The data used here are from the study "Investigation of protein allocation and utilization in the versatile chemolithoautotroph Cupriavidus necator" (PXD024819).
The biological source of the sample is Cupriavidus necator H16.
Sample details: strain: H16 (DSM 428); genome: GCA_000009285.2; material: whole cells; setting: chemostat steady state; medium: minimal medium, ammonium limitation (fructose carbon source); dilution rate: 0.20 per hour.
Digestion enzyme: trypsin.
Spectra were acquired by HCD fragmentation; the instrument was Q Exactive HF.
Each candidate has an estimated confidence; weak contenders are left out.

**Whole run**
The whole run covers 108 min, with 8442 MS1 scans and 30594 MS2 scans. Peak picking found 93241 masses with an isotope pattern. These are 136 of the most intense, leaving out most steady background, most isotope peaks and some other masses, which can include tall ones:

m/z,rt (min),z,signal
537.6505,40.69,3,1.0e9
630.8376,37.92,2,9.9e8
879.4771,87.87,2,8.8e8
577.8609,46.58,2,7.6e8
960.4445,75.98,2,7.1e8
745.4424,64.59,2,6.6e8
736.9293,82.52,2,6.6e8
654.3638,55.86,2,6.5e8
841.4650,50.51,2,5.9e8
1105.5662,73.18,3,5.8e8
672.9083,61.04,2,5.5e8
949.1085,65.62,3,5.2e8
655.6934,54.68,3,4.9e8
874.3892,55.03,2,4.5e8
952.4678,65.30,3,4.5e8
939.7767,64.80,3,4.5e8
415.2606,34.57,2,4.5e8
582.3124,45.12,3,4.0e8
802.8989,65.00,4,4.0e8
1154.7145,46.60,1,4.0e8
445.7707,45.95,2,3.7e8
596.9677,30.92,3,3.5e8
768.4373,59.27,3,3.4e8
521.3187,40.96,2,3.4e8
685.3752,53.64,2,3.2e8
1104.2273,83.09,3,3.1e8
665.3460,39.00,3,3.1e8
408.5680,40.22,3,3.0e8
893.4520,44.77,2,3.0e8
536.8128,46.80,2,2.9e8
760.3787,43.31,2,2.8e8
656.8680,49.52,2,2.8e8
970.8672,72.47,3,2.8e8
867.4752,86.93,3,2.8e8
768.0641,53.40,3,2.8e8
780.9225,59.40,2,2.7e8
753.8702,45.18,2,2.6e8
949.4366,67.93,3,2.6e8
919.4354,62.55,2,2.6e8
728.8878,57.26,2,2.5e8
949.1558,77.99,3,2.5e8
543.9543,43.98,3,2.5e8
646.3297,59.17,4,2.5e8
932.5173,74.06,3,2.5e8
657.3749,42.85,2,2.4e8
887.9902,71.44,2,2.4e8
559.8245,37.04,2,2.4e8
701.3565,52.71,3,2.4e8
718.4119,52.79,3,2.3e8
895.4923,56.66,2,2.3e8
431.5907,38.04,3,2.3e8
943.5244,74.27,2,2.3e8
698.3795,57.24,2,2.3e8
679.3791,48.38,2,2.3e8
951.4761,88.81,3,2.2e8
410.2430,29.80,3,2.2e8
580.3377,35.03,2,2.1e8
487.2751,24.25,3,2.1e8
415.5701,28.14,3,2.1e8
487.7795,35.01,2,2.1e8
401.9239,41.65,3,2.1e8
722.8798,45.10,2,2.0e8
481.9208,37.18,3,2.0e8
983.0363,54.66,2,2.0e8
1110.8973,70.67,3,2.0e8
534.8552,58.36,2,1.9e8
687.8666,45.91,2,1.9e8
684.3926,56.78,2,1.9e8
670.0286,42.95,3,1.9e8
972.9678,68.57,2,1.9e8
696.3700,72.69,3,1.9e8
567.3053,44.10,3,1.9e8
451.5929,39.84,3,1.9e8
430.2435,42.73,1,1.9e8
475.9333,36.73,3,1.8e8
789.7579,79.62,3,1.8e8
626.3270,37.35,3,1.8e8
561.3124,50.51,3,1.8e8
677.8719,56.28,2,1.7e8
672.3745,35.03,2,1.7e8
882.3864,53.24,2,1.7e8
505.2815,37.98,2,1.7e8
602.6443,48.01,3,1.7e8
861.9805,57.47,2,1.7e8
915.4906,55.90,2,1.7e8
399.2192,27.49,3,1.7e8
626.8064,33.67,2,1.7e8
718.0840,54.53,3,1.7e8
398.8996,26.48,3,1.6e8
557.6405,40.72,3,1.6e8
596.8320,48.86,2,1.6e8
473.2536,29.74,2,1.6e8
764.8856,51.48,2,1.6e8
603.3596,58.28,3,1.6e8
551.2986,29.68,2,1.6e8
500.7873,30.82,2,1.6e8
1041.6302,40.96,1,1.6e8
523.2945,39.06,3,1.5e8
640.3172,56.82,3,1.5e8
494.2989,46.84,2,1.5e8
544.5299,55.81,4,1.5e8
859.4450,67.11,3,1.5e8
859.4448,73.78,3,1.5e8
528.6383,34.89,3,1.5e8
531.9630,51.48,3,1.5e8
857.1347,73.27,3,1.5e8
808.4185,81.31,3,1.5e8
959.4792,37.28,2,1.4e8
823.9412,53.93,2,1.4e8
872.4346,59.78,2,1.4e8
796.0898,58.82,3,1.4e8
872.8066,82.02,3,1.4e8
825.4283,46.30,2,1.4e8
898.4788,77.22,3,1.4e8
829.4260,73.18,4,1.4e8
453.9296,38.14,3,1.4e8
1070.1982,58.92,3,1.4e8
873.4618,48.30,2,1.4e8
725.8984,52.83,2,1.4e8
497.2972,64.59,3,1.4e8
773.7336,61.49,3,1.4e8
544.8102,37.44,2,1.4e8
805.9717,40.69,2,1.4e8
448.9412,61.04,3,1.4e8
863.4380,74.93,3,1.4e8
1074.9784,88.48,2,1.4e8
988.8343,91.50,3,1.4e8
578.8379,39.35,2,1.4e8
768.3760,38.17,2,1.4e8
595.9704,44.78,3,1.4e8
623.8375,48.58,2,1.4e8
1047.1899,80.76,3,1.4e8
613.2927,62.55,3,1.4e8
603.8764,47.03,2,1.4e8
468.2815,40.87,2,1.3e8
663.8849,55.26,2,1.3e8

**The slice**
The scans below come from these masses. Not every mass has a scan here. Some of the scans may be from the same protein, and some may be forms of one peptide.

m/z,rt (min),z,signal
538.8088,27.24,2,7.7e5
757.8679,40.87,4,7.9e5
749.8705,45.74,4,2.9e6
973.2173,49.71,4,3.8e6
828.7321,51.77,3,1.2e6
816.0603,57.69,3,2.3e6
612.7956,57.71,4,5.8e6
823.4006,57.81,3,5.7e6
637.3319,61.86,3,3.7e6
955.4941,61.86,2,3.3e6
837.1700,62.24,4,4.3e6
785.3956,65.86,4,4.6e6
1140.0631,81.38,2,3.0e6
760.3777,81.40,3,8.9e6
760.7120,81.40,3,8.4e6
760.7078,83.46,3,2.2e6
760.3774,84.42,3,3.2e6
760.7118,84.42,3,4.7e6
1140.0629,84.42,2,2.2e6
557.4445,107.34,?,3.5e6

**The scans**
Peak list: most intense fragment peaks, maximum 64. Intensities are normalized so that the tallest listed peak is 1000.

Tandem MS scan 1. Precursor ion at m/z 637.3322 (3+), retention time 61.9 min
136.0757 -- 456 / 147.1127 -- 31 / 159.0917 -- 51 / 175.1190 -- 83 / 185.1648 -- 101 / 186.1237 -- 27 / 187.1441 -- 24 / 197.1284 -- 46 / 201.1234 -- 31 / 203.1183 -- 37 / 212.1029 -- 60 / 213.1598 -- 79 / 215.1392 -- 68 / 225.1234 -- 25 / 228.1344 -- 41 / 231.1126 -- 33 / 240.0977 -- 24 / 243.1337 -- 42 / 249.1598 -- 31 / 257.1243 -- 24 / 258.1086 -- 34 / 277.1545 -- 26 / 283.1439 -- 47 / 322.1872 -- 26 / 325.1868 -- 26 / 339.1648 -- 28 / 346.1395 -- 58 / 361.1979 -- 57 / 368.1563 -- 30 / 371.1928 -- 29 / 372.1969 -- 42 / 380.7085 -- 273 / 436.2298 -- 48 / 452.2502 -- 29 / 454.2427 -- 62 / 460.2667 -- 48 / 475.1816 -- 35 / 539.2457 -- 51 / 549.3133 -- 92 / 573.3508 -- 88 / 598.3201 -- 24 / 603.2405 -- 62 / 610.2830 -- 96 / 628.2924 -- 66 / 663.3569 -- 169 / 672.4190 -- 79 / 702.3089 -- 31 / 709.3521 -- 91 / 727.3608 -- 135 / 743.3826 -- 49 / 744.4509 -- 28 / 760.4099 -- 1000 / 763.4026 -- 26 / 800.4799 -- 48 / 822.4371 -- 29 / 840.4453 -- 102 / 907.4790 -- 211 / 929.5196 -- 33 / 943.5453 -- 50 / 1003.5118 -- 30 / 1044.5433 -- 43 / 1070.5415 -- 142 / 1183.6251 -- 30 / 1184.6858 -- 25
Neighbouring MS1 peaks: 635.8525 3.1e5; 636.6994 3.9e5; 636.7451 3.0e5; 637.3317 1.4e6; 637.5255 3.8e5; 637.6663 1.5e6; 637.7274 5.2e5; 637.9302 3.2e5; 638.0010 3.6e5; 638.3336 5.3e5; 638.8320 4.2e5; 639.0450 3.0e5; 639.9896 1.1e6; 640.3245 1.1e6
First choice: ELEQGAVLYFPNLNFR (very strong)
Annotated peaks:
- 136.0757: imm(Y)
- 175.1190: y1
- 185.1648: VL-28 internal
- 212.1029: PN internal
- 213.1598: VL internal
- 215.1392: a2
- 225.1234: b2-18
- 228.1344: NL internal
- 240.0977: EQ-18 internal
- 243.1337: b2
- 249.1598: LY-28 internal
- 257.1243: QGA internal
- 258.1086: EQ internal
- 277.1545: LY internal
- 322.1872: y2
- 325.1868: PNL internal
- 371.1928: LEQ internal
- 372.1969: y6-17^2
- 380.7085: y6^2
- 436.2298: y3
- 454.2427: y7^2
- 539.2457: b5-18
- 549.3133: y4
- 610.2830: b6-18
- 628.2924: b6
- 663.3569: y5
- 709.3521: b7-18
- 727.3608: b7
- 743.3826: y6-17
- 760.4099: y6
- 822.4371: b8-18
- 840.4453: b8
- 907.4790: y7
- 1003.5118: b9
- 1070.5415: y8
- 1183.6251: y9

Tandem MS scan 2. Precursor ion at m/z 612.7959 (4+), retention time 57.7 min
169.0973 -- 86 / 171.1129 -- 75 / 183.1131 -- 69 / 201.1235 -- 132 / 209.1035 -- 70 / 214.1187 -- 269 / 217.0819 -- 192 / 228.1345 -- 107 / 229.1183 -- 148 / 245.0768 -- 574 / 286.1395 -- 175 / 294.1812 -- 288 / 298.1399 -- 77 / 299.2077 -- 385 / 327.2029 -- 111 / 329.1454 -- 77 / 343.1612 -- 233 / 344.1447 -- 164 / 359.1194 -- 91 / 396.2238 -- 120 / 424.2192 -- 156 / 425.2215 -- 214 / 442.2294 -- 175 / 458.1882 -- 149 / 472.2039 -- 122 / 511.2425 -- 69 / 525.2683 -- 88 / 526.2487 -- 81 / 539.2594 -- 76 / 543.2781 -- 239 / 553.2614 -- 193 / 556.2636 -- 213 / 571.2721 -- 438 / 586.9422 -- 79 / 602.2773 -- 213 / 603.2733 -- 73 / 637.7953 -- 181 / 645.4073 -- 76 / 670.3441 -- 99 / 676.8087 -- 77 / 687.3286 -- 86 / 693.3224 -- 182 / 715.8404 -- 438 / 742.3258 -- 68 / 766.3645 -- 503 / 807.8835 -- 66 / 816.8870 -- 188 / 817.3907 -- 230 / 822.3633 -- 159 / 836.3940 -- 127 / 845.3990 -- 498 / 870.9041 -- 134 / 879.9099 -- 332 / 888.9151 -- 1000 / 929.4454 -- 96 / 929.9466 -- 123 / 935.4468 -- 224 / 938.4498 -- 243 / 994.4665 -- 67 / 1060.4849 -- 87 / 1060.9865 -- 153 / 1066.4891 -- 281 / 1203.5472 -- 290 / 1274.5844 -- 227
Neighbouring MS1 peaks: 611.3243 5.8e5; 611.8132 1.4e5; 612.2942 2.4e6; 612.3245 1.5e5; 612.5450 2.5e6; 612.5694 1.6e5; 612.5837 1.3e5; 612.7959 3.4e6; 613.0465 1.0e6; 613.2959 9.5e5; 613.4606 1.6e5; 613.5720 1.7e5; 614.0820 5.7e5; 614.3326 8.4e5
First choice: VGGIDEVSGTTGVAHMLEHMMFK isolated at M+2 (very strong)
Annotated peaks:
- 171.1129: GI internal
- 201.1235: ID-28 internal
- 209.1035: AH internal
- 214.1187: b3
- 217.0819: DE-28 internal
- 228.1345: GGI internal
- 229.1183: ID internal
- 245.0768: DE internal
- 286.1395: GID internal
- 294.1812: y2
- 299.2077: a4
- 327.2029: b4
- 343.1612: GGID internal
- 344.1447: DEV internal
- 424.2192: b5-18
- 425.2215: y3
- 442.2294: b5
- 511.2425: y13^3
- 543.2781: a6
- 553.2614: b6-18
- 556.2636: y4
- 571.2721: b6
- 602.2773: y9^2
- 637.7953: y10^2
- 670.3441: b7
- 687.3286: y11^2
- 693.3224: y5
- 715.8404: y12^2
- 766.3645: y13^2
- 807.8835: y14-18^2
- 816.8870: y14^2
- 817.3907: y14^2 13C
- 822.3633: y6
- 836.3940: y15-18^2
- 845.3990: y15^2
- 879.9099: y16-18^2
- 888.9151: y16^2
- 929.4454: y17-18^2
- 929.9466: y17-18^2 13C
- 935.4468: y7
- 938.4498: y17^2
- 994.4665: y18-17^2
- 1060.4849: y19^2
- 1060.9865: y19^2 13C
- 1066.4891: y8
- 1203.5472: y9
- 1274.5844: y10

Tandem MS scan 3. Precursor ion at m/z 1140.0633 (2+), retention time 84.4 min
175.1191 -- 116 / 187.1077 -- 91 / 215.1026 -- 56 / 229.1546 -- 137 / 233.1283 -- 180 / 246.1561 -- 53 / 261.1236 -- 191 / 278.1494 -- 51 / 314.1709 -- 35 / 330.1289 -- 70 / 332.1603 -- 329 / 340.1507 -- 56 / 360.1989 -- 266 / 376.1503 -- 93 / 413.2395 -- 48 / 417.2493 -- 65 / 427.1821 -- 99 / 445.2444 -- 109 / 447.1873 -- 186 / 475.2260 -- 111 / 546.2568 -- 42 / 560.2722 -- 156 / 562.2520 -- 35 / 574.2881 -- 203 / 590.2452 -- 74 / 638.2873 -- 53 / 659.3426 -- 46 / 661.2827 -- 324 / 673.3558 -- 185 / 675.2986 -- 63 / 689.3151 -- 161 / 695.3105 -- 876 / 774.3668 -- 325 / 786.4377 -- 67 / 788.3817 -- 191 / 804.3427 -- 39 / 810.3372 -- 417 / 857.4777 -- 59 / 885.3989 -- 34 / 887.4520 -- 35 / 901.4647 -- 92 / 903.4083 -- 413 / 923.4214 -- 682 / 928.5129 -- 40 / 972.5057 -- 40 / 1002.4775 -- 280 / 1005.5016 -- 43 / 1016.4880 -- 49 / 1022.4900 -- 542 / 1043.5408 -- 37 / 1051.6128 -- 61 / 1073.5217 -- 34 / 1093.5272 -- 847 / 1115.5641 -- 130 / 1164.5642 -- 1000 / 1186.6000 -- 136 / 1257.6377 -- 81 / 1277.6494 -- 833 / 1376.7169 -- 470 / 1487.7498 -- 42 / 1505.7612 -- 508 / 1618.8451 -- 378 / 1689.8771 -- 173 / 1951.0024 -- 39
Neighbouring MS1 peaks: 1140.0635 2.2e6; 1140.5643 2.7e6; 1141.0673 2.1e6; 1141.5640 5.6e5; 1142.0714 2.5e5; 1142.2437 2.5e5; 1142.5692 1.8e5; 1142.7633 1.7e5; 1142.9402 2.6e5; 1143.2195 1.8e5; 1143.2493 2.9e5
First choice: DVDPYALEVLAAVLN(+0.98)GYDNAR (very strong)
Annotated peaks:
- 175.1191: y1
- 187.1077: a2
- 215.1026: b2
- 233.1283: PY-28 internal
- 246.1561: y2
- 261.1236: PY internal
- 314.1709: ALE internal
- 330.1289: b3
- 332.1603: PYA internal
- 360.1989: y3
- 376.1503: DPY internal
- 413.2395: ALEV internal
- 427.1821: b4
- 445.2444: PYAL internal
- 447.1873: DPYA internal
- 475.2260: y4
- 562.2520: a5
- 574.2881: PYALE internal
- 590.2452: b5
- 638.2873: y5
- 661.2827: b6
- 673.3558: PYALEV internal
- 695.3105: y6
- 774.3668: b7
- 810.3372: y7
- 885.3989: b8-18
- 903.4083: b8
- 923.4214: y8
- 1002.4775: b9
- 1022.4900: y9
- 1093.5272: y10
- 1115.5641: b10
- 1164.5642: y11
- 1186.6000: b11
- 1257.6377: b12
- 1277.6494: y12
- 1376.7169: y13
- 1487.7498: y14-18
- 1505.7612: y14
- 1618.8451: y15
- 1689.8771: y16

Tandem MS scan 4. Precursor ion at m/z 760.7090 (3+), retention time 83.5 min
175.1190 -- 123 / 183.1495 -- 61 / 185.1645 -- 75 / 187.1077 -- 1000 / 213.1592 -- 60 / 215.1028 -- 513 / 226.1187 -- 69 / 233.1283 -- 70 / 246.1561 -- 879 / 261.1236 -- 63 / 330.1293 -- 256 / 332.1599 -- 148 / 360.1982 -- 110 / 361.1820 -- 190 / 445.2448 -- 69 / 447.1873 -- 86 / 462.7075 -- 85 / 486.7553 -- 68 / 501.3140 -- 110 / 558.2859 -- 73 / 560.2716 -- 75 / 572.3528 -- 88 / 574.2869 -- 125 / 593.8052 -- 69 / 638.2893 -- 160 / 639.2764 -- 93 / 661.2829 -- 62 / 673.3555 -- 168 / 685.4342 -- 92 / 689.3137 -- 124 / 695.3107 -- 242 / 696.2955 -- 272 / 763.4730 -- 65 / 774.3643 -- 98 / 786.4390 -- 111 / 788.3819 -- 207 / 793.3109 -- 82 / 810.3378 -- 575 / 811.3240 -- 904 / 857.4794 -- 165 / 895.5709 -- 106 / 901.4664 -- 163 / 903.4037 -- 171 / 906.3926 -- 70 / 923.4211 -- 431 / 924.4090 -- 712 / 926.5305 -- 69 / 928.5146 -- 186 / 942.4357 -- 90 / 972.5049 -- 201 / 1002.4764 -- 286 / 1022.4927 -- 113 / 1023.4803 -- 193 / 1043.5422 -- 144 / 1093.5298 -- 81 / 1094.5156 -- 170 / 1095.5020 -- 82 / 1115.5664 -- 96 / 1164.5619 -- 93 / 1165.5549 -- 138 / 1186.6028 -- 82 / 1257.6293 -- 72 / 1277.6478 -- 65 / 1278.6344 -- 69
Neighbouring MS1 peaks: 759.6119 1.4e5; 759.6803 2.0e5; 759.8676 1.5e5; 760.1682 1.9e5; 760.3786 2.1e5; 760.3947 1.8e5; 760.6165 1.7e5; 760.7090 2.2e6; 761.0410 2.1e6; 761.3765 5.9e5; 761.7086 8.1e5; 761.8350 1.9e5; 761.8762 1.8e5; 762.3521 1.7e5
Against scan 3, this peptide measures about 0.99 Da heavier. Shared peaks include scan 3's b7, b8, b9, b10, b11, b12, y1 and y2. Shifted by that mass: scan 3's y3 to 361.1820, y5 to 639.2764, y6 to 696.2955, y7 to 811.3240, y8 to 924.4090.
First choice: DVDPYALEVLAAVLN(+0.98)GYDN(+0.98)AR (moderate); or DVDPYALEVLAAVLNGYDN(+0.98)AR isolated at M+1 (very weak)
Annotated peaks, assuming the first:
- 175.1190: y1
- 185.1645: VL-28 internal
- 187.1077: a2
- 213.1592: VL internal
- 215.1028: b2
- 233.1283: PY-28 internal
- 246.1561: y2
- 261.1236: PY internal
- 330.1293: b3
- 332.1599: PYA internal
- 361.1820: y3
- 445.2448: PYAL internal
- 447.1873: DPYA internal
- 462.7075: y8^2
- 574.2869: PYALE internal
- 639.2764: y5
- 661.2829: b6
- 673.3555: PYALEV internal
- 696.2955: y6
- 774.3643: b7
- 793.3109: y7-18
- 811.3240: y7
- 903.4037: b8
- 906.3926: y8-18
- 924.4090: y8
- 1002.4764: b9
- 1023.4803: y9
- 1094.5156: y10
- 1115.5664: b10
- 1165.5549: y11
- 1186.6028: b11
- 1257.6293: b12
- 1278.6344: y12

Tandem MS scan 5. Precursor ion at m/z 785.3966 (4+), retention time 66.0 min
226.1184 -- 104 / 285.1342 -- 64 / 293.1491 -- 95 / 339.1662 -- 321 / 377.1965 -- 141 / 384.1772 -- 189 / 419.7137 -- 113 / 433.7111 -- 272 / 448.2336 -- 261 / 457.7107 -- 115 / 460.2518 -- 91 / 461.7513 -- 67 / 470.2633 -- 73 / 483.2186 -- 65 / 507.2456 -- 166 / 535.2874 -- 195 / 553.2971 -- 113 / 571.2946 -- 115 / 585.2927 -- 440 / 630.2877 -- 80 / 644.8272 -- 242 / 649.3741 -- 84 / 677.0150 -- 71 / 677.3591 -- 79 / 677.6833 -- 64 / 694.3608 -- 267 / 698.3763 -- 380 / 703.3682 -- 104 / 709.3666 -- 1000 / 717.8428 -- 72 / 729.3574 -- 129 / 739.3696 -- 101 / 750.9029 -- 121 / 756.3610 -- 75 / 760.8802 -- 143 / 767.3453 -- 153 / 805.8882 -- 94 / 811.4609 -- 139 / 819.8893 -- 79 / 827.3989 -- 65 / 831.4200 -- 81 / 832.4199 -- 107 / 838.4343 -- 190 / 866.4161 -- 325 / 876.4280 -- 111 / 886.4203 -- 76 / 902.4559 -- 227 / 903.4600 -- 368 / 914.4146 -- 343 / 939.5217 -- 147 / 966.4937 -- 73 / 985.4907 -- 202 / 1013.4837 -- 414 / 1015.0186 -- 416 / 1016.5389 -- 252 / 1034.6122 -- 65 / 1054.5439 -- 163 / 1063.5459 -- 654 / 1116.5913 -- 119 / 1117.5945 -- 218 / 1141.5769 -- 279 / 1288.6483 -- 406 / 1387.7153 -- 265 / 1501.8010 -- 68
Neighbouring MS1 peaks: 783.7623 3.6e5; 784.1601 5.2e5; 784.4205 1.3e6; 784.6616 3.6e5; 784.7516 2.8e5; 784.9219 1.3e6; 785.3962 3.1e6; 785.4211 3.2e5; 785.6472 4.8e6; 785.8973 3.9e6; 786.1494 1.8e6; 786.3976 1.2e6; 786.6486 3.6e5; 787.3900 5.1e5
First choice: VPQQEFHFPPGSTWIVFSDQLLHAAMR (very strong)
Annotated peaks:
- 226.1184: PQ internal
- 285.1342: FH internal
- 293.1491: y5^2
- 339.1662: PPGS internal
- 377.1965: y3
- 433.7111: b7^2
- 448.2336: y4
- 461.7513: y8-17^2
- 470.2633: y8^2
- 483.2186: PQQE internal
- 507.2456: b8^2
- 571.2946: y10^2
- 585.2927: y5
- 630.2877: PQQEF internal
- 644.8272: y11^2
- 677.0150: y18^3
- 694.3608: y12^2
- 698.3763: y6
- 709.3666: y19^3
- 717.8428: b13-18^2
- 729.3574: b6
- 750.9029: y13^2
- 767.3453: PQQEFH internal
- 811.4609: y7
- 819.8893: b14^2
- 866.4161: b7
- 876.4280: b15^2
- 939.5217: y8
- 966.4937: y17^2
- 985.4907: a8
- 1013.4837: b8
- 1015.0186: y18^2
- 1054.5439: y9
- 1063.5459: y19^2
- 1141.5769: y10
- 1288.6483: y11
- 1387.7153: y12

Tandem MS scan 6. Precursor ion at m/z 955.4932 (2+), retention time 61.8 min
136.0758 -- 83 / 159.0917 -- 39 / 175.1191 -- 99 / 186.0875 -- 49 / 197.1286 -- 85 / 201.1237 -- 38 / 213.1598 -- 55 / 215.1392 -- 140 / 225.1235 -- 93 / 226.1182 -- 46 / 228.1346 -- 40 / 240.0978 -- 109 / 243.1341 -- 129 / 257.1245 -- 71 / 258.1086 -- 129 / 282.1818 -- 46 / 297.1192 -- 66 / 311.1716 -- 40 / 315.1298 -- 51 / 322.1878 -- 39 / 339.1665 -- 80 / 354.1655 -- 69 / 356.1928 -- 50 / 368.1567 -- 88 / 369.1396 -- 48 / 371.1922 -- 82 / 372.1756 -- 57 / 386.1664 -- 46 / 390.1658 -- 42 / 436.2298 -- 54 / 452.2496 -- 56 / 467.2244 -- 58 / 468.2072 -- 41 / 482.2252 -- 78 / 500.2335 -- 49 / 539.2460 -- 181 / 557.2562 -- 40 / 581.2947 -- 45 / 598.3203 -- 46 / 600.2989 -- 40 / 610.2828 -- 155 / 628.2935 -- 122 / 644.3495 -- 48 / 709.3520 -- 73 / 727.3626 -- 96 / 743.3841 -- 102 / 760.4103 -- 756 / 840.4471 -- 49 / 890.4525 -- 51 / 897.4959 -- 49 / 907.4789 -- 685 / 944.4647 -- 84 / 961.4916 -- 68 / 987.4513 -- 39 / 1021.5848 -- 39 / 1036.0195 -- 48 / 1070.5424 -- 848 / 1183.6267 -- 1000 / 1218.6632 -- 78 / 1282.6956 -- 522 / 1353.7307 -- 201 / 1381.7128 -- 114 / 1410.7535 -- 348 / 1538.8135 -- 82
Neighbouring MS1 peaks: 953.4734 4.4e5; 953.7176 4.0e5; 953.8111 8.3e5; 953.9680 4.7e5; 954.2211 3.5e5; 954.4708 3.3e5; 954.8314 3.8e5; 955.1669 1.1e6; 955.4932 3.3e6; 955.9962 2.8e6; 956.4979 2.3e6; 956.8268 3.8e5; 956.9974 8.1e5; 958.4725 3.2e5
Same neutral mass as scan 1, at another charge and at about the same time. The peaks in common include that scan's b8, y1, y2, y3, y6, y7, y8 and y9.
First choice: ELEQGAVLYFPNLNFR (very strong)
Annotated peaks:
- 136.0758: imm(Y)
- 175.1191: y1
- 186.0875: QG internal
- 213.1598: VL internal
- 215.1392: a2
- 225.1235: b2-18
- 228.1346: NL internal
- 240.0978: EQ-18 internal
- 243.1341: b2
- 257.1245: QGA internal
- 258.1086: EQ internal
- 297.1192: EQG-18 internal
- 315.1298: EQG internal
- 322.1878: y2
- 354.1655: b3-18
- 356.1928: QGAV internal
- 371.1922: LEQ internal
- 372.1756: b3
- 386.1664: EQGA internal
- 436.2298: y3
- 482.2252: b4-18
- 500.2335: b4
- 539.2460: b5-18
- 557.2562: b5
- 600.2989: a6
- 610.2828: b6-18
- 628.2935: b6
- 709.3520: b7-18
- 727.3626: b7
- 743.3841: y6-17
- 760.4103: y6
- 840.4471: b8
- 890.4525: y7-17
- 907.4789: y7
- 1070.5424: y8
- 1183.6267: y9
- 1282.6956: y10
- 1353.7307: y11
- 1410.7535: y12
- 1538.8135: y13

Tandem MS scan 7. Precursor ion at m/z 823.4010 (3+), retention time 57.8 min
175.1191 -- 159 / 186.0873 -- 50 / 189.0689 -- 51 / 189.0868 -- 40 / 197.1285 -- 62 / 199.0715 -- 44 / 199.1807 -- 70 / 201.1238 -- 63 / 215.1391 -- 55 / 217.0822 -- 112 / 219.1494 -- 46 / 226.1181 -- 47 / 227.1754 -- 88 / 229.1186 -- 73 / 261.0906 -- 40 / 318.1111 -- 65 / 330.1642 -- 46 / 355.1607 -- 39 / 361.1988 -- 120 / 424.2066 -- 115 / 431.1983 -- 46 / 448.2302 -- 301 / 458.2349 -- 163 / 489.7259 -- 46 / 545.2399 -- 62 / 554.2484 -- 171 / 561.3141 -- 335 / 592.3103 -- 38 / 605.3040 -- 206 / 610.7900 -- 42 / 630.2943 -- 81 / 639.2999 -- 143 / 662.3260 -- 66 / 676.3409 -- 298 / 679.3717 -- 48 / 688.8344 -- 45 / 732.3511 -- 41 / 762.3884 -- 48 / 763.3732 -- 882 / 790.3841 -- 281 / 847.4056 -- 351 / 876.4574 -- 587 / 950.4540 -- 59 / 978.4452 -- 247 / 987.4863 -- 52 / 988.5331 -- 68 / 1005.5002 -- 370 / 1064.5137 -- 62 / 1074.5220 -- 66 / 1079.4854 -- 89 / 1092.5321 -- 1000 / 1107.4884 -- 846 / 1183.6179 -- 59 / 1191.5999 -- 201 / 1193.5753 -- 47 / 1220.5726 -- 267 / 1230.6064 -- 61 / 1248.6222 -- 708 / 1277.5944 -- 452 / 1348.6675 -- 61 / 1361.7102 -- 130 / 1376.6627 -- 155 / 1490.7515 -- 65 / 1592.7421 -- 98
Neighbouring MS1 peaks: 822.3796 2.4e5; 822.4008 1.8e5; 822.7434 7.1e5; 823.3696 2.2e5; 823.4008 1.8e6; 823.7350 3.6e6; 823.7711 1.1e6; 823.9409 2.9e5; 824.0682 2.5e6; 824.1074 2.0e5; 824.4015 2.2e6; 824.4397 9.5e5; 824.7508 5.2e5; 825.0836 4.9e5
First choice: RDSVFGQGMEIGVSEISDISWR (very strong)
Annotated peaks:
- 175.1191: y1
- 186.0873: GQ internal
- 189.0689: GM internal
- 189.0868: SE-28 internal
- 199.0715: SE-18 internal
- 201.1238: IS internal
- 217.0822: SE internal
- 229.1186: DI internal
- 261.0906: ME internal
- 318.1111: GME internal
- 330.1642: y5-17^2
- 361.1988: y2
- 424.2066: b8^2
- 431.1983: GMEI internal
- 448.2302: y3
- 458.2349: b4
- 489.7259: b9^2
- 545.2399: b10-18^2
- 554.2484: b10^2
- 561.3141: y4
- 605.3040: b5
- 610.7900: b11^2
- 630.2943: b12-18^2
- 639.2999: b12^2
- 662.3260: b6
- 676.3409: y5
- 688.8344: b13^2
- 732.3511: b14^2
- 762.3884: a7
- 763.3732: y6
- 790.3841: b7
- 847.4056: b8
- 876.4574: y7
- 950.4540: a9
- 978.4452: b9
- 987.4863: y8-18
- 1005.5002: y8
- 1074.5220: y9-18
- 1092.5321: y9
- 1107.4884: b10
- 1191.5999: y10
- 1220.5726: b11
- 1230.6064: y11-18
- 1248.6222: y11
- 1277.5944: b12
- 1348.6675: a13
- 1361.7102: y12
- 1376.6627: b13
- 1490.7515: y13
- 1592.7421: b15

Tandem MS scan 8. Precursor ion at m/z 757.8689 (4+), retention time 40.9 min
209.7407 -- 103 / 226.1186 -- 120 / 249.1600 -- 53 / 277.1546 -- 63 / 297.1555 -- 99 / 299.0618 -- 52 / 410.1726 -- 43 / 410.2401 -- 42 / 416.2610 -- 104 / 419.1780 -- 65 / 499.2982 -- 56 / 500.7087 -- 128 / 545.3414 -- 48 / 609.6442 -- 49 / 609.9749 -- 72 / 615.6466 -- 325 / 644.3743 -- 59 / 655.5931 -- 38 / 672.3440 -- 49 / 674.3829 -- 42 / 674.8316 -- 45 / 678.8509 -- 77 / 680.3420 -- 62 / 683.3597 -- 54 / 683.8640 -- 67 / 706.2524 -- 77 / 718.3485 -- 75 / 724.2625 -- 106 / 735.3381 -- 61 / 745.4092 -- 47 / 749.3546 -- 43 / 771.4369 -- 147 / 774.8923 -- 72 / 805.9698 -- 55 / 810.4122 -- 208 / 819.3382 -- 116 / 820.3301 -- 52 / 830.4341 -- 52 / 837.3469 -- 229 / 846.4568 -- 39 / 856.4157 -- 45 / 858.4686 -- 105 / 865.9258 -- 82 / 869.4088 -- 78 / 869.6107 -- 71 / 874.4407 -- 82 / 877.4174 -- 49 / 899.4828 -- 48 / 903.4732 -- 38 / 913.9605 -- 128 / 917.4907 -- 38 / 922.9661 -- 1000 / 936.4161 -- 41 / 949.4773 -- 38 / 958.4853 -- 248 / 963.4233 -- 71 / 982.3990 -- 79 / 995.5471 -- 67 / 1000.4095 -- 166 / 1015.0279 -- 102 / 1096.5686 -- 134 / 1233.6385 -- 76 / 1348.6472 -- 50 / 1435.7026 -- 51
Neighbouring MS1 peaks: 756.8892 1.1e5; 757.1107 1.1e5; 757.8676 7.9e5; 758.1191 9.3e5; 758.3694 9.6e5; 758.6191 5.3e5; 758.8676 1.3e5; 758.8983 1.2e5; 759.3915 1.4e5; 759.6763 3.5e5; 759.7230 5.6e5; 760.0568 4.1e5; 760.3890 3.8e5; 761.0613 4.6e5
First choice: AM(+15.99)M(+15.99)EQTIYLAPQAISDHTHSPEAVLSR (very strong)
Annotated peaks:
- 226.1186: PQ internal
- 249.1600: IY-28 internal
- 277.1546: IY internal
- 297.1555: APQ internal
- 410.2401: LAPQ internal
- 545.3414: y5
- 615.6466: y17^3
- 674.3829: y6
- 674.8316: y12^2
- 706.2524: b6-18
- 718.3485: y13^2
- 724.2625: b6
- 771.4369: y7
- 774.8923: y14^2
- 810.4122: y15^2
- 819.3382: b7-18
- 820.3301: b7-17
- 837.3469: b7
- 858.4686: y8
- 865.9258: y16-17^2
- 874.4407: y16^2
- 913.9605: y17-18^2
- 922.9661: y17^2
- 936.4161: b8-64
- 949.4773: y18-18^2
- 958.4853: y18^2
- 982.3990: b8-18
- 1000.4095: b8
- 1015.0279: y19^2
- 1096.5686: y10
- 1233.6385: y11
- 1435.7026: y13

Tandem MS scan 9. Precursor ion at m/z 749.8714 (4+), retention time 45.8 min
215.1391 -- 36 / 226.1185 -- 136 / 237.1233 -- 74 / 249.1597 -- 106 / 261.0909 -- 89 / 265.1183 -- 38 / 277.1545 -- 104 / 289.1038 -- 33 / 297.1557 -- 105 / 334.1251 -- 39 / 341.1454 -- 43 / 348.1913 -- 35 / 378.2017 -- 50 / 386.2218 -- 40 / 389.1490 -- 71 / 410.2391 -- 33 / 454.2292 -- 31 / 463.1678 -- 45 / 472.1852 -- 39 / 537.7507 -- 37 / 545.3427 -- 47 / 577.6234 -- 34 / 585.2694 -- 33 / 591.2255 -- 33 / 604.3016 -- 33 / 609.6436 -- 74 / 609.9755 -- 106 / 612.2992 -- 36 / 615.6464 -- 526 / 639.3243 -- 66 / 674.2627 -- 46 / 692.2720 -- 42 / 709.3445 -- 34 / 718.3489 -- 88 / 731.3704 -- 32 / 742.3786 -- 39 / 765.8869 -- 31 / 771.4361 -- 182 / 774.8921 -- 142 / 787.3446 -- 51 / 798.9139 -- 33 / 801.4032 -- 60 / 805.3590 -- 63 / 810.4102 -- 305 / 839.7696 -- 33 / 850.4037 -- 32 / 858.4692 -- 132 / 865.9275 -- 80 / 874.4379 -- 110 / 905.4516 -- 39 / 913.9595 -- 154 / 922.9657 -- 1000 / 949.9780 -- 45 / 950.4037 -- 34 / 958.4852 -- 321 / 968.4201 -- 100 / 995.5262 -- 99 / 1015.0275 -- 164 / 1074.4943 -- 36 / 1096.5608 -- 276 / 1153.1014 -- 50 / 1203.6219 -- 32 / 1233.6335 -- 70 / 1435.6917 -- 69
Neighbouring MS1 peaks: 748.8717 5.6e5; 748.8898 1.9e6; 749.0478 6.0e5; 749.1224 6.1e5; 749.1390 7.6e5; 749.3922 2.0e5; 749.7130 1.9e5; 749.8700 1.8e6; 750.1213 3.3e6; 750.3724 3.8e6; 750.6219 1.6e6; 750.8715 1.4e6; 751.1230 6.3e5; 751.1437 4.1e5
Relative to scan 8, this peptide measures about 31.99 Da lighter. Recurring here: that scan's y13^2, y14^2, y15^2, y16^2, y17^2, y17^3, y18^2 and y19^2. Moved by the same mass: that scan's b6 to 692.2720, b7 to 805.3590, b8 to 968.4201.
First choice: AMMEQTIYLAPQAISDHTHSPEAVLSR (very strong)
Annotated peaks:
- 215.1391: TI internal
- 226.1185: PQ internal
- 249.1597: IY-28 internal
- 261.0909: ME internal
- 277.1545: IY internal
- 297.1557: APQ internal
- 334.1251: b3
- 348.1913: YLA internal
- 378.2017: TIY internal
- 386.2218: y7^2
- 389.1490: MEQ internal
- 410.2391: LAPQ internal
- 463.1678: b4
- 545.3427: y5
- 591.2255: b5
- 612.2992: PQAISD internal
- 615.6464: y17^3
- 639.3243: y18^3
- 674.2627: b6-18
- 692.2720: b6
- 709.3445: y13-18^2
- 718.3489: y13^2
- 731.3704: y20^3
- 765.8869: y14-18^2
- 771.4361: y7
- 774.8921: y14^2
- 787.3446: b7-18
- 801.4032: y15-18^2
- 805.3590: b7
- 810.4102: y15^2
- 858.4692: y8
- 865.9275: y16-17^2
- 874.4379: y16^2
- 913.9595: y17-18^2
- 922.9657: y17^2
- 949.9780: y18-17^2
- 950.4037: b8-18
- 958.4852: y18^2
- 968.4201: b8
- 995.5262: y9
- 1015.0275: y19^2
- 1153.1014: y21^2
- 1203.6219: y22^2
- 1233.6335: y11
- 1435.6917: y13

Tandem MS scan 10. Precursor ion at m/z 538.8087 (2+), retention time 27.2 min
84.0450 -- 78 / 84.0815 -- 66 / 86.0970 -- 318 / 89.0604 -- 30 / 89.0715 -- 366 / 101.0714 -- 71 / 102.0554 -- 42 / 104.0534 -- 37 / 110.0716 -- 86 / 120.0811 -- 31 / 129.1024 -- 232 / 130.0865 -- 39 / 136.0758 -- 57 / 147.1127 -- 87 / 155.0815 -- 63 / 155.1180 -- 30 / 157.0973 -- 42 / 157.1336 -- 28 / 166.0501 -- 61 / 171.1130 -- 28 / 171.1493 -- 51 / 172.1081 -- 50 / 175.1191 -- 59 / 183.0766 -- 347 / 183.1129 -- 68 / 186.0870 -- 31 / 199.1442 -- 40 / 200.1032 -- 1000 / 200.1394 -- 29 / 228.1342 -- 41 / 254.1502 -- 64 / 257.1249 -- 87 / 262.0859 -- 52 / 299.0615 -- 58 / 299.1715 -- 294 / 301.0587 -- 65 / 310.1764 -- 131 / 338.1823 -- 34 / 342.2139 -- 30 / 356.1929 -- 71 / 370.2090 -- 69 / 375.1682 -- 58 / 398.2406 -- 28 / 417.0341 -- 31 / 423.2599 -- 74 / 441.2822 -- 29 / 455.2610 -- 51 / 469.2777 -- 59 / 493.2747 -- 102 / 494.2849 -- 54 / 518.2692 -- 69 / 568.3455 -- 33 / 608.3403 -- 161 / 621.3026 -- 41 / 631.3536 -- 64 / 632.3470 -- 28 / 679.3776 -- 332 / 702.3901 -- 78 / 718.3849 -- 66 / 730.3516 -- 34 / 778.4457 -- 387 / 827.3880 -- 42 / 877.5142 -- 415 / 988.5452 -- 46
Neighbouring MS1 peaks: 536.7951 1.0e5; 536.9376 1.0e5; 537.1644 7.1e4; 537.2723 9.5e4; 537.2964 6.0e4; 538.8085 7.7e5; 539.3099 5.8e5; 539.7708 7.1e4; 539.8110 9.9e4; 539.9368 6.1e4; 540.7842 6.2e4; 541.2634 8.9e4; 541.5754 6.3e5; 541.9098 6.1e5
First choice: AQVVAGQIYK (very strong)
Annotated peaks:
- 84.0450: imm(Q-17)
- 84.0815: imm(K-17)
- 86.0970: imm(L/I)
- 101.0714: imm(Q)
- 129.1024: y1-18
- 130.0865: y1-17
- 136.0758: imm(Y)
- 147.1127: y1
- 171.1130: VA internal
- 171.1493: VV-28 internal
- 172.1081: a2
- 183.0766: b2-17
- 186.0870: GQ internal
- 199.1442: VV internal
- 200.1032: b2
- 200.1394: QV-28 internal
- 228.1342: QV internal
- 257.1249: AGQ internal
- 299.1715: b3
- 310.1764: y2
- 356.1929: VAGQ internal
- 370.2090: AGQI internal
- 398.2406: b4
- 423.2599: y3
- 441.2822: a5
- 469.2777: b5
- 608.3403: y5
- 679.3776: y6
- 778.4457: y7
- 877.5142: y8
- 988.5452: y9-17
Another precursor seems to contribute: M(+15.99)NIAIAGASGR/2 at m/z 538.78, with y1 175.1191, b2 262.0859, b3 375.1682, y6 518.2692, y7 631.3536, y8 702.3901

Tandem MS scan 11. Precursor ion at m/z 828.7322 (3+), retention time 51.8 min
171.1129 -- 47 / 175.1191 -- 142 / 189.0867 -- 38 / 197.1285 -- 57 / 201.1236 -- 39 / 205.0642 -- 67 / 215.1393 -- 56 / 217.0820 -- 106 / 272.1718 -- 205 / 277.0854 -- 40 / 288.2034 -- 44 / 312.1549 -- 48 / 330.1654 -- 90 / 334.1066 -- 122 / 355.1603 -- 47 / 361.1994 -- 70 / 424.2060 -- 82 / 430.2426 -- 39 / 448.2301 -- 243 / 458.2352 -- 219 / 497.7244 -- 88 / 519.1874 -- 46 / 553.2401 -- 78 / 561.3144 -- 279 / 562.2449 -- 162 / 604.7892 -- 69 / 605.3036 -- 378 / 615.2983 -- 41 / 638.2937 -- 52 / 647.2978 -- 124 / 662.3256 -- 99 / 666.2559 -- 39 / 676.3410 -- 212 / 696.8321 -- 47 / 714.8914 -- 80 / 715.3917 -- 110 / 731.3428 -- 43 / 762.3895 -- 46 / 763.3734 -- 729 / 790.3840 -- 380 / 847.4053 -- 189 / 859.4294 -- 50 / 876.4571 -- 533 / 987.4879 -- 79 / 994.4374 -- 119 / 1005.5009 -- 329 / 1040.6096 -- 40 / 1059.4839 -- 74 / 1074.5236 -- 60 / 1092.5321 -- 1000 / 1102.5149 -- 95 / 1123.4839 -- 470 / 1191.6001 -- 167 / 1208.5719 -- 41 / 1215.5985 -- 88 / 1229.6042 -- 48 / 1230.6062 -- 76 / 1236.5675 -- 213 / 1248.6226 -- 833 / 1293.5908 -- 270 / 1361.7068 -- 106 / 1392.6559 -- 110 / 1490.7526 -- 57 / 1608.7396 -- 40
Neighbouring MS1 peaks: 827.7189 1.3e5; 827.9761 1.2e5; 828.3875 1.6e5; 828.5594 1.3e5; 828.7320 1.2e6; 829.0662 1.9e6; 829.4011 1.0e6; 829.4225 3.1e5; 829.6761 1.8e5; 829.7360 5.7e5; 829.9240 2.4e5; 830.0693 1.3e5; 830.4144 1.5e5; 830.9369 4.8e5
Against scan 7, the neutral mass is about 15.99 Da heavier. Shared peaks include scan 7's y6, y7, y8, y9, y10, y11, y12 and y13. Shifted by that mass, divided by the ion's charge: scan 7's b9 to 994.4374, b9^2 to 497.7244, b10 to 1123.4839, b10^2 to 562.2449, b11 to 1236.5675.
First choice: RDSVFGQGM(+15.99)EIGVSEISDISWR (very strong)
Annotated peaks:
- 171.1129: IG internal
- 175.1191: y1
- 189.0867: SE-28 internal
- 201.1236: IS internal
- 205.0642: GM(+15.99) internal
- 217.0820: SE internal
- 277.0854: M(+15.99)E internal
- 312.1549: SEI-18 internal
- 330.1654: SEI internal
- 334.1066: GM(+15.99)E internal
- 361.1994: y2
- 424.2060: b8^2
- 430.2426: a4
- 448.2301: y3
- 458.2352: b4
- 497.7244: b9^2
- 553.2401: b10-18^2
- 561.3144: y4
- 562.2449: b10^2
- 605.3036: b5
- 638.2937: b12-18^2
- 647.2978: b12^2
- 662.3256: b6
- 676.3410: y5
- 696.8321: b13^2
- 731.3428: b14-18^2
- 762.3895: a7
- 763.3734: y6
- 790.3840: b7
- 847.4053: b8
- 859.4294: y7-17
- 876.4571: y7
- 987.4879: y8-18
- 994.4374: b9
- 1005.5009: y8
- 1059.4839: b10-64
- 1074.5236: y9-18
- 1092.5321: y9
- 1123.4839: b10
- 1191.6001: y10
- 1208.5719: a11
- 1230.6062: y11-18
- 1236.5675: b11
- 1248.6226: y11
- 1293.5908: b12
- 1361.7068: y12
- 1392.6559: b13
- 1490.7526: y13
- 1608.7396: b15

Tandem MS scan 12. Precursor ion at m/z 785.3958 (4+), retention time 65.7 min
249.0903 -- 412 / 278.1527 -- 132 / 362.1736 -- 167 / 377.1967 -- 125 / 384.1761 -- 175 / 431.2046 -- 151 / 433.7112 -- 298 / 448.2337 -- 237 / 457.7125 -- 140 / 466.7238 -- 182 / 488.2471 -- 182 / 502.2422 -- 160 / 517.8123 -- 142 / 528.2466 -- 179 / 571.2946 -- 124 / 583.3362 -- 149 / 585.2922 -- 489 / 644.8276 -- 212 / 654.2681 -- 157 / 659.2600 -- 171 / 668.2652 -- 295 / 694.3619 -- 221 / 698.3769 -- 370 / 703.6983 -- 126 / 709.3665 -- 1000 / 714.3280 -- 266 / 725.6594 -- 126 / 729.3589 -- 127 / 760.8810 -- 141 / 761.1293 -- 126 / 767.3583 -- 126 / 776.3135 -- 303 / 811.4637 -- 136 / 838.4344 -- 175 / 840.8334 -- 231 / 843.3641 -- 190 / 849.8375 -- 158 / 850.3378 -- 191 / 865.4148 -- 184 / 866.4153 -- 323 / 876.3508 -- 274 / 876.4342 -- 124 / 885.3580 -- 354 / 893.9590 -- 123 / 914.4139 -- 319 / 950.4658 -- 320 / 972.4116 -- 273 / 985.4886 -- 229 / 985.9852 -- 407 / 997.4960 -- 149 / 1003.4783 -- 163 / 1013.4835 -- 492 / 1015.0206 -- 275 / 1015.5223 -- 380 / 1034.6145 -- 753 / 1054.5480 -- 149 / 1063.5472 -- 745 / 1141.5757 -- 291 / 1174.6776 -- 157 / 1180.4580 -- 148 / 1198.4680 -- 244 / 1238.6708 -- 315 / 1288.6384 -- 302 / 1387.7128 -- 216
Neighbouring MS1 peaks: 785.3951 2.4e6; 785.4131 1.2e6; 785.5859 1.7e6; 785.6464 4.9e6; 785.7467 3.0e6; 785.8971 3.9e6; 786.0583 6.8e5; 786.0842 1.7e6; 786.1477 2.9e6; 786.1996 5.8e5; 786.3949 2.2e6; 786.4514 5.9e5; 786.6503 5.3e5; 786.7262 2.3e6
The same precursor as scan 5 and at about the same time. The peaks in common include scan 5's y10^2, y11, y11^2, y12, y12^2, y18^2, y19^2 and y19^3.
First choice: VPQQEFHFPPGSTWIVFSDQLLHAAMR (very strong)
Annotated peaks:
- 377.1967: y3
- 431.2046: y4-17
- 433.7112: b7^2
- 448.2337: y4
- 488.2471: STWI internal
- 571.2946: y10^2
- 585.2922: y5
- 644.8276: y11^2
- 694.3619: y12^2
- 698.3769: y6
- 709.3665: y19^3
- 729.3589: b6
- 811.4637: y7
- 866.4153: b7
- 876.4342: b15^2
- 985.4886: a8
- 1013.4835: b8
- 1015.0206: y18^2
- 1015.5223: y18^2 13C
- 1054.5480: y9
- 1063.5472: y19^2
- 1141.5757: y10
- 1288.6384: y11
- 1387.7128: y12

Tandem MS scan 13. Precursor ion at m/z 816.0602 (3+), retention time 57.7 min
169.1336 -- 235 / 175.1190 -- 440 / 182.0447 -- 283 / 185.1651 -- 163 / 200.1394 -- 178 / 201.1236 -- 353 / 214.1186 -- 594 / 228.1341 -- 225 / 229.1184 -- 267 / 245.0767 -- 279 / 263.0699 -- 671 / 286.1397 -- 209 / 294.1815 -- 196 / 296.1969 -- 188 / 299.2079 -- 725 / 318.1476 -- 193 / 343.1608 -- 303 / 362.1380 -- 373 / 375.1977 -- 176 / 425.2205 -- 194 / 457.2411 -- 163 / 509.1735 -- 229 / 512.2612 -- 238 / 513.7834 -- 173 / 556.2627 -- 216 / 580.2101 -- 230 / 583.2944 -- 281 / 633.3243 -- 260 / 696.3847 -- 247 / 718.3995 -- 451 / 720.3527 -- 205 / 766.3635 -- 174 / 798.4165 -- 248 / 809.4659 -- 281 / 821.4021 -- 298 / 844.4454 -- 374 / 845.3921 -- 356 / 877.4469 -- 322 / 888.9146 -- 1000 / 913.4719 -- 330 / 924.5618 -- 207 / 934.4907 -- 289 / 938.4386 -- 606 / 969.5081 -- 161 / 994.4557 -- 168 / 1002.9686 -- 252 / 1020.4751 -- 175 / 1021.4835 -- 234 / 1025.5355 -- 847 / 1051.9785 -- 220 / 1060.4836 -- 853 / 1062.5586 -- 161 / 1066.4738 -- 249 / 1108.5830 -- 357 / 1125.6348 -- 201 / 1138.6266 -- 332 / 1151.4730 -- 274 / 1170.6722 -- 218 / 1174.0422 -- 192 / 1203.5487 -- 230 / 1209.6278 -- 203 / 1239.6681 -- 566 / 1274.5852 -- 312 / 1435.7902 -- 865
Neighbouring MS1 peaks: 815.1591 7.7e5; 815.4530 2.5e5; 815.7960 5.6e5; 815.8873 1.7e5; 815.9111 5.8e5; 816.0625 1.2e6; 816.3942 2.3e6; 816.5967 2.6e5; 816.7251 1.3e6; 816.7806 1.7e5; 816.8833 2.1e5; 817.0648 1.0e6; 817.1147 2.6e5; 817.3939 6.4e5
First choice: VGGIDEVSGTTGVAHMLEHMMFK (very strong)
Annotated peaks:
- 214.1186: b3
- 228.1341: GGI internal
- 286.1397: GID internal
- 294.1815: y2
- 343.1608: GGID internal
- 425.2205: y3
- 556.2627: y4
- 766.3635: y13^2
- 845.3921: y15^2
- 888.9146: y16^2
- 938.4386: y17^2
- 994.4557: y18-17^2
- 1002.9686: y18^2
- 1051.9785: y19-17^2
- 1060.4836: y19^2
- 1066.4738: y8
- 1174.0422: y22^2
- 1203.5487: y9
- 1274.5852: y10
Another precursor seems to contribute: MNAQDVAAYLQSHPEFFEEHAELLAAVQLTSPHSHR/5 at m/z 815.60, with y1 175.1190, y5 633.3243, y6 720.3527, y7 821.4021, y8 934.4907

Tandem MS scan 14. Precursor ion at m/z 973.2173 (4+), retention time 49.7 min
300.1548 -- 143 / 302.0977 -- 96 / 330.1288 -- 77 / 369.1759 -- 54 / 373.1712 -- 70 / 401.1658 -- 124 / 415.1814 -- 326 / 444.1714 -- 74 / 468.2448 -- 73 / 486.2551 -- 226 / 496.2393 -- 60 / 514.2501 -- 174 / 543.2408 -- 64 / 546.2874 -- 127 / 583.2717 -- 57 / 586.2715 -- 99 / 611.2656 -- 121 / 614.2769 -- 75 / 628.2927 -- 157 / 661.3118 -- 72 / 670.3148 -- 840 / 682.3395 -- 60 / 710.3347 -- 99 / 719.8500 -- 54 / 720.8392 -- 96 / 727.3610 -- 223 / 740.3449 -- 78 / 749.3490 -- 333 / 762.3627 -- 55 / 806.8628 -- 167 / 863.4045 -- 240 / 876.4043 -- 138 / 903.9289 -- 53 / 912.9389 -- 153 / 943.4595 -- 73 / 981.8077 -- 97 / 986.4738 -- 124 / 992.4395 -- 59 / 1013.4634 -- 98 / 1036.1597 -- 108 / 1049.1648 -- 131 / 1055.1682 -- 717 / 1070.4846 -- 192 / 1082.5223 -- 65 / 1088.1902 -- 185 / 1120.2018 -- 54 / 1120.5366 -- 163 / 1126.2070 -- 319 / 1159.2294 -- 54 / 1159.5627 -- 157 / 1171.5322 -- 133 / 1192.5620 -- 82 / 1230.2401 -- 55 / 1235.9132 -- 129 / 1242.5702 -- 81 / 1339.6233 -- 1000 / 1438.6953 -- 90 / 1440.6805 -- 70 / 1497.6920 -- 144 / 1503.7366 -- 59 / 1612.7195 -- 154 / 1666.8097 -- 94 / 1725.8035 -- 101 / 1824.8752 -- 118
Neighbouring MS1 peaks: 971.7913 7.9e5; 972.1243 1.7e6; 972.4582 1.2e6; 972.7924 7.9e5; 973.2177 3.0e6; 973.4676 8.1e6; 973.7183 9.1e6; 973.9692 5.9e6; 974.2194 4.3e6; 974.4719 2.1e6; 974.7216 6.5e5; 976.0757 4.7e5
First choice: LADDVNVGYDSINRGESLFVLDGTPATGHNTDEIER (very strong)
Annotated peaks:
- 300.1548: b3
- 302.0977: ADD internal
- 330.1288: DDV internal
- 373.1712: y6-17^2
- 401.1658: ADDV internal
- 415.1814: b4
- 444.1714: DDVN internal
- 486.2551: a5
- 496.2393: b5-18
- 514.2501: b5
- 546.2874: y4
- 586.2715: y10^2
- 611.2656: b6-17
- 628.2927: b6
- 661.3118: y5
- 670.3148: y12^2
- 710.3347: b7-17
- 720.8392: y13^2
- 727.3610: b7
- 740.3449: y14-18^2
- 749.3490: y14^2
- 762.3627: y6
- 806.8628: y15^2
- 863.4045: y16^2
- 876.4043: y7
- 903.9289: y17-18^2
- 912.9389: y17^2
- 943.4595: y26^3
- 981.8077: y27^3
- 986.4738: y18^2
- 1013.4634: y8
- 1036.1597: y28^3
- 1055.1682: y29^3
- 1070.4846: y9
- 1088.1902: y30^3
- 1126.2070: y31^3
- 1159.2294: y32^3
- 1159.5627: y32^3 13C
- 1171.5322: y10
- 1235.9132: y34^3
- 1242.5702: y11
- 1339.6233: y12
- 1440.6805: y13
- 1497.6920: y14
- 1612.7195: y15
- 1725.8035: y16
- 1824.8752: y17

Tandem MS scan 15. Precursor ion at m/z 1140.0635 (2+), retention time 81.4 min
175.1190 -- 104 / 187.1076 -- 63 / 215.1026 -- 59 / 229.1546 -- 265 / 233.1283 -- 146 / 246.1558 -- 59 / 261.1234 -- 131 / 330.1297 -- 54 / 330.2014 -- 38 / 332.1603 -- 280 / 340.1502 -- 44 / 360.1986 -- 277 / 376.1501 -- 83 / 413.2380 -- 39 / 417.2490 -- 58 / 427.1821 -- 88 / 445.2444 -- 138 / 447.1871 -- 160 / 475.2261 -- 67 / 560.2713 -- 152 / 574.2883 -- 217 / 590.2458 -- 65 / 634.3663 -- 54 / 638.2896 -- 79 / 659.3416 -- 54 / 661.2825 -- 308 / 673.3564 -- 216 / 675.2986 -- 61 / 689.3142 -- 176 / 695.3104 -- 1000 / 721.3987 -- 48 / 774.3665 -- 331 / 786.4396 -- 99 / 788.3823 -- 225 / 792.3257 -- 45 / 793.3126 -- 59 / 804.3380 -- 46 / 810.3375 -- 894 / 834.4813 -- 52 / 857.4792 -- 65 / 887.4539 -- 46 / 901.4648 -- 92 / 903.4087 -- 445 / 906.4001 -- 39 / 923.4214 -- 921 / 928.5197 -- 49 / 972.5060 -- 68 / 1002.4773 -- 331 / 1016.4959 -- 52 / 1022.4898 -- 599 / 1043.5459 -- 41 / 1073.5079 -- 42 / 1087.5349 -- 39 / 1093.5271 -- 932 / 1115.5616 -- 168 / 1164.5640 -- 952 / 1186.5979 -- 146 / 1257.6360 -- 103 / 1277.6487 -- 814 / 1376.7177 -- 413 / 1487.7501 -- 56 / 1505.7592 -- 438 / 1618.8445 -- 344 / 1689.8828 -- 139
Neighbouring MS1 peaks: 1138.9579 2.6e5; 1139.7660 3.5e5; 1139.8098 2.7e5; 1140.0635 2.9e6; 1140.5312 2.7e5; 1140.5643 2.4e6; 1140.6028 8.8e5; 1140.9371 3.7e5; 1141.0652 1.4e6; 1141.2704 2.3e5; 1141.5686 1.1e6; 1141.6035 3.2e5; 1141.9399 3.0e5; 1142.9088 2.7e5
Same precursor as scan 3, but 3 min earlier. The peaks in common include scan 3's y9, y10, y11, y12, y13, y14, y15 and y16.
First choice: DVDPYALEVLAAVLN(+0.98)GYDNAR (very strong)
Annotated peaks:
- 175.1190: y1
- 187.1076: a2
- 215.1026: b2
- 233.1283: PY-28 internal
- 246.1558: y2
- 261.1234: PY internal
- 330.1297: b3
- 332.1603: PYA internal
- 360.1986: y3
- 376.1501: DPY internal
- 413.2380: ALEV internal
- 427.1821: b4
- 445.2444: PYAL internal
- 447.1871: DPYA internal
- 475.2261: y4
- 574.2883: PYALE internal
- 590.2458: b5
- 638.2896: y5
- 661.2825: b6
- 673.3564: PYALEV internal
- 695.3104: y6
- 774.3665: b7
- 792.3257: y7-18
- 793.3126: y7-17
- 810.3375: y7
- 903.4087: b8
- 906.4001: y8-17
- 923.4214: y8
- 1002.4773: b9
- 1022.4898: y9
- 1093.5271: y10
- 1115.5616: b10
- 1164.5640: y11
- 1186.5979: b11
- 1257.6360: b12
- 1277.6487: y12
- 1376.7177: y13
- 1487.7501: y14-18
- 1505.7592: y14
- 1618.8445: y15
- 1689.8828: y16

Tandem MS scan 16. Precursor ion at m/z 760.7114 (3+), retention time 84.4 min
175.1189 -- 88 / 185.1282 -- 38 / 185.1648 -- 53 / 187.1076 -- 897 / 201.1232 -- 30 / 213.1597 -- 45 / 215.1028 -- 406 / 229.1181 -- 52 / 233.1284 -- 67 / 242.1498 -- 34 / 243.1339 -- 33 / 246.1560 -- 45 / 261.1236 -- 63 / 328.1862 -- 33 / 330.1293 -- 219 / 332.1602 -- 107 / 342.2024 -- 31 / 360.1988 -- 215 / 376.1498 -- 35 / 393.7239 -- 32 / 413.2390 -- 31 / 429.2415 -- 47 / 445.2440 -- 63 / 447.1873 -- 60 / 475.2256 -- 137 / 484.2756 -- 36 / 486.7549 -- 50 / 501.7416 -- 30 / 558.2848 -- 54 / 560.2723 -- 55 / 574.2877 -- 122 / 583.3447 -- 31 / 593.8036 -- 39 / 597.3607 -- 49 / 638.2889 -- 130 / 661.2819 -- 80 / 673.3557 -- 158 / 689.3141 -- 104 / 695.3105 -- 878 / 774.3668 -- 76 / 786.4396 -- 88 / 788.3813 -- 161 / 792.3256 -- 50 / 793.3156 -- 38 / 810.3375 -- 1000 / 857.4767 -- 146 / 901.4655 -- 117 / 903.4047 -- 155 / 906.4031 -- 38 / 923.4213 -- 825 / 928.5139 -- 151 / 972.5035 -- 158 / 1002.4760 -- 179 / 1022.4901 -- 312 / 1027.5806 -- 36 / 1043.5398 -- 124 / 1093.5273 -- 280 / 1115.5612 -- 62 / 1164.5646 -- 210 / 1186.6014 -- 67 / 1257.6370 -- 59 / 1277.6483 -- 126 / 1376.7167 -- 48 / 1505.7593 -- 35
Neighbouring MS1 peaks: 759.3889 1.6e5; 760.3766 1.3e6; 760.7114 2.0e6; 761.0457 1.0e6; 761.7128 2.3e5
First choice: DVDPYALEVLAAVLN(+0.98)GYDNAR isolated at M+1 (strong)
Annotated peaks:
- 175.1189: y1
- 185.1282: AL internal
- 185.1648: VL-28 internal
- 187.1076: a2
- 201.1232: EV-28 internal
- 213.1597: VL internal
- 215.1028: b2
- 229.1181: EV internal
- 233.1284: PY-28 internal
- 242.1498: AAV internal
- 243.1339: LE internal
- 246.1560: y2
- 261.1236: PY internal
- 328.1862: VLN(+0.98) internal
- 330.1293: b3
- 332.1602: PYA internal
- 342.2024: LEV internal
- 360.1988: y3
- 376.1498: DPY internal
- 413.2390: ALEV internal
- 445.2440: PYAL internal
- 447.1873: DPYA internal
- 475.2256: y4
- 574.2877: PYALE internal
- 638.2889: y5
- 661.2819: b6
- 673.3557: PYALEV internal
- 695.3105: y6
- 774.3668: b7
- 792.3256: y7-18
- 793.3156: y7-17
- 810.3375: y7
- 903.4047: b8
- 906.4031: y8-17
- 923.4213: y8
- 1002.4760: b9
- 1022.4901: y9
- 1093.5273: y10
- 1115.5612: b10
- 1164.5646: y11
- 1186.6014: b11
- 1257.6370: b12
- 1277.6483: y12
- 1376.7167: y13
- 1505.7593: y14

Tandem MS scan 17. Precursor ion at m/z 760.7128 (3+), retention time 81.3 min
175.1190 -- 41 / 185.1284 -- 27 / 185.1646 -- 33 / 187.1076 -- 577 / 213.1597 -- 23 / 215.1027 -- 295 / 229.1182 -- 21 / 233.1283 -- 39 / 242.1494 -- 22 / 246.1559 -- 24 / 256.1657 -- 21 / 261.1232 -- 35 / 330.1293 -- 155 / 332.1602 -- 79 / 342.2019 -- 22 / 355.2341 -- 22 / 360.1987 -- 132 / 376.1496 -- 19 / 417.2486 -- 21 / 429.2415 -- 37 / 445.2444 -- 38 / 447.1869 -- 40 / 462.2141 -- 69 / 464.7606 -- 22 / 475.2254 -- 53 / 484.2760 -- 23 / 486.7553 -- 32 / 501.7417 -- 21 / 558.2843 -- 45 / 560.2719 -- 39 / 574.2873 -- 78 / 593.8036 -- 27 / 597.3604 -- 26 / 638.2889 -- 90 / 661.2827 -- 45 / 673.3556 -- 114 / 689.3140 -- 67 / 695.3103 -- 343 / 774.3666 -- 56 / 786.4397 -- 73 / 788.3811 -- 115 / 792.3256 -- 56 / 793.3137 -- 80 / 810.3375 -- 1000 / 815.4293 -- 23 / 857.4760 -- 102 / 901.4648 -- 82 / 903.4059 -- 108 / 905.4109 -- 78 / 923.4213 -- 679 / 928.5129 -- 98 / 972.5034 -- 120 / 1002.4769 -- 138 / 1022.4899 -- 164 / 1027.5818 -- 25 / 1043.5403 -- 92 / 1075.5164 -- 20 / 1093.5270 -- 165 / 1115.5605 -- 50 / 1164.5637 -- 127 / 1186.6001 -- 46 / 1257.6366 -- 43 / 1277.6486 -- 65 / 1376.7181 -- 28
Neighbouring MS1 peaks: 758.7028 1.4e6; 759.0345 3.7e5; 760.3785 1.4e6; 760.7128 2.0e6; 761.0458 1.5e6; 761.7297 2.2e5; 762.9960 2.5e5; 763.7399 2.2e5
First choice: DVDPYALEVLAAVLN(+0.98)GYDNAR isolated at M+1 (strong)
Annotated peaks:
- 175.1190: y1
- 185.1284: AL internal
- 185.1646: VL-28 internal
- 187.1076: a2
- 213.1597: VL internal
- 215.1027: b2
- 229.1182: EV internal
- 233.1283: PY-28 internal
- 242.1494: AAV internal
- 246.1559: y2
- 256.1657: LAA internal
- 261.1232: PY internal
- 330.1293: b3
- 332.1602: PYA internal
- 342.2019: LEV internal
- 355.2341: VLAA internal
- 360.1987: y3
- 376.1496: DPY internal
- 445.2444: PYAL internal
- 447.1869: DPYA internal
- 462.2141: y8^2
- 475.2254: y4
- 574.2873: PYALE internal
- 638.2889: y5
- 661.2827: b6
- 673.3556: PYALEV internal
- 695.3103: y6
- 774.3666: b7
- 792.3256: y7-18
- 793.3137: y7-17
- 810.3375: y7
- 903.4059: b8
- 905.4109: y8-18
- 923.4213: y8
- 1002.4769: b9
- 1022.4899: y9
- 1075.5164: y10-18
- 1093.5270: y10
- 1115.5605: b10
- 1164.5637: y11
- 1186.6001: b11
- 1257.6366: b12
- 1277.6486: y12
- 1376.7181: y13

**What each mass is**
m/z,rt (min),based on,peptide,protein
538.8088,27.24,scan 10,AQVVAGQIYK,Insulinase family protein (Q0KEQ6)
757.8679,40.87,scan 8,AM(+15.99)M(+15.99)EQTIYLAPQAISDHTHSPEAVLSR,3-deoxy-D-manno-oct-2-ulosonic acid (Kdo) hydroxylase (Q0KF38)
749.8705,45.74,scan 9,AMMEQTIYLAPQAISDHTHSPEAVLSR,3-deoxy-D-manno-oct-2-ulosonic acid (Kdo) hydroxylase (Q0KF38)
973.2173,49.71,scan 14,LADDVNVGYDSINRGESLFVLDGTPATGHNTDEIER,Insulinase family protein (Q0KEQ6)
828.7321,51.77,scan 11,RDSVFGQGM(+15.99)EIGVSEISDISWR,Insulinase family protein (Q0KEQ6)
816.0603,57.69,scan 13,VGGIDEVSGTTGVAHMLEHMMFK,Insulinase family protein (Q0KEQ6)
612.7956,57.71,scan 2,VGGIDEVSGTTGVAHMLEHMMFK isolated at M+2,Insulinase family protein (Q0KEQ6)
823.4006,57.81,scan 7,RDSVFGQGMEIGVSEISDISWR,Insulinase family protein (Q0KEQ6)
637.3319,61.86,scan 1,ELEQGAVLYFPNLNFR,3-deoxy-D-manno-oct-2-ulosonic acid (Kdo) hydroxylase (Q0KF38)
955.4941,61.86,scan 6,ELEQGAVLYFPNLNFR,3-deoxy-D-manno-oct-2-ulosonic acid (Kdo) hydroxylase (Q0KF38)
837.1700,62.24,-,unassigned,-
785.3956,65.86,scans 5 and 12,VPQQEFHFPPGSTWIVFSDQLLHAAMR,3-deoxy-D-manno-oct-2-ulosonic acid (Kdo) hydroxylase (Q0KF38)
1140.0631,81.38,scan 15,DVDPYALEVLAAVLN(+0.98)GYDNAR,Insulinase family protein (Q0KEQ6)
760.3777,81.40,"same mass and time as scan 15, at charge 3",DVDPYALEVLAAVLN(+0.98)GYDNAR,Insulinase family protein (Q0KEQ6)
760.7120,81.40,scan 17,DVDPYALEVLAAVLN(+0.98)GYDNAR isolated at M+1,Insulinase family protein (Q0KEQ6)
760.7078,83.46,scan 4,DVDPYALEVLAAVLN(+0.98)GYDN(+0.98)AR (uncertain),Insulinase family protein (Q0KEQ6)
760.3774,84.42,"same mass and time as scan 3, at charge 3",DVDPYALEVLAAVLN(+0.98)GYDNAR,Insulinase family protein (Q0KEQ6)
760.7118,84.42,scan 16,DVDPYALEVLAAVLN(+0.98)GYDNAR isolated at M+1,Insulinase family protein (Q0KEQ6)
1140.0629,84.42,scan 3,DVDPYALEVLAAVLN(+0.98)GYDNAR,Insulinase family protein (Q0KEQ6)
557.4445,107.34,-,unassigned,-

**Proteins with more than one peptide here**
- Scans 1, 5, 6, 8, 9 and 12: 3 peptides of 3-deoxy-D-manno-oct-2-ulosonic acid (Kdo) hydroxylase (H16_A0231, Q0KF38). These scans cover residues 47-62, 249-275 and 278-304 of its 313 residues.
- Scans 2, 3, 4, 7, 10, 11, 13, 14, 15, 16 and 17: 5 peptides of Insulinase family protein (H16_A0364, Q0KEQ6). These scans cover residues 114-136, 339-359, 370-405 and 429-460 of its 515 residues.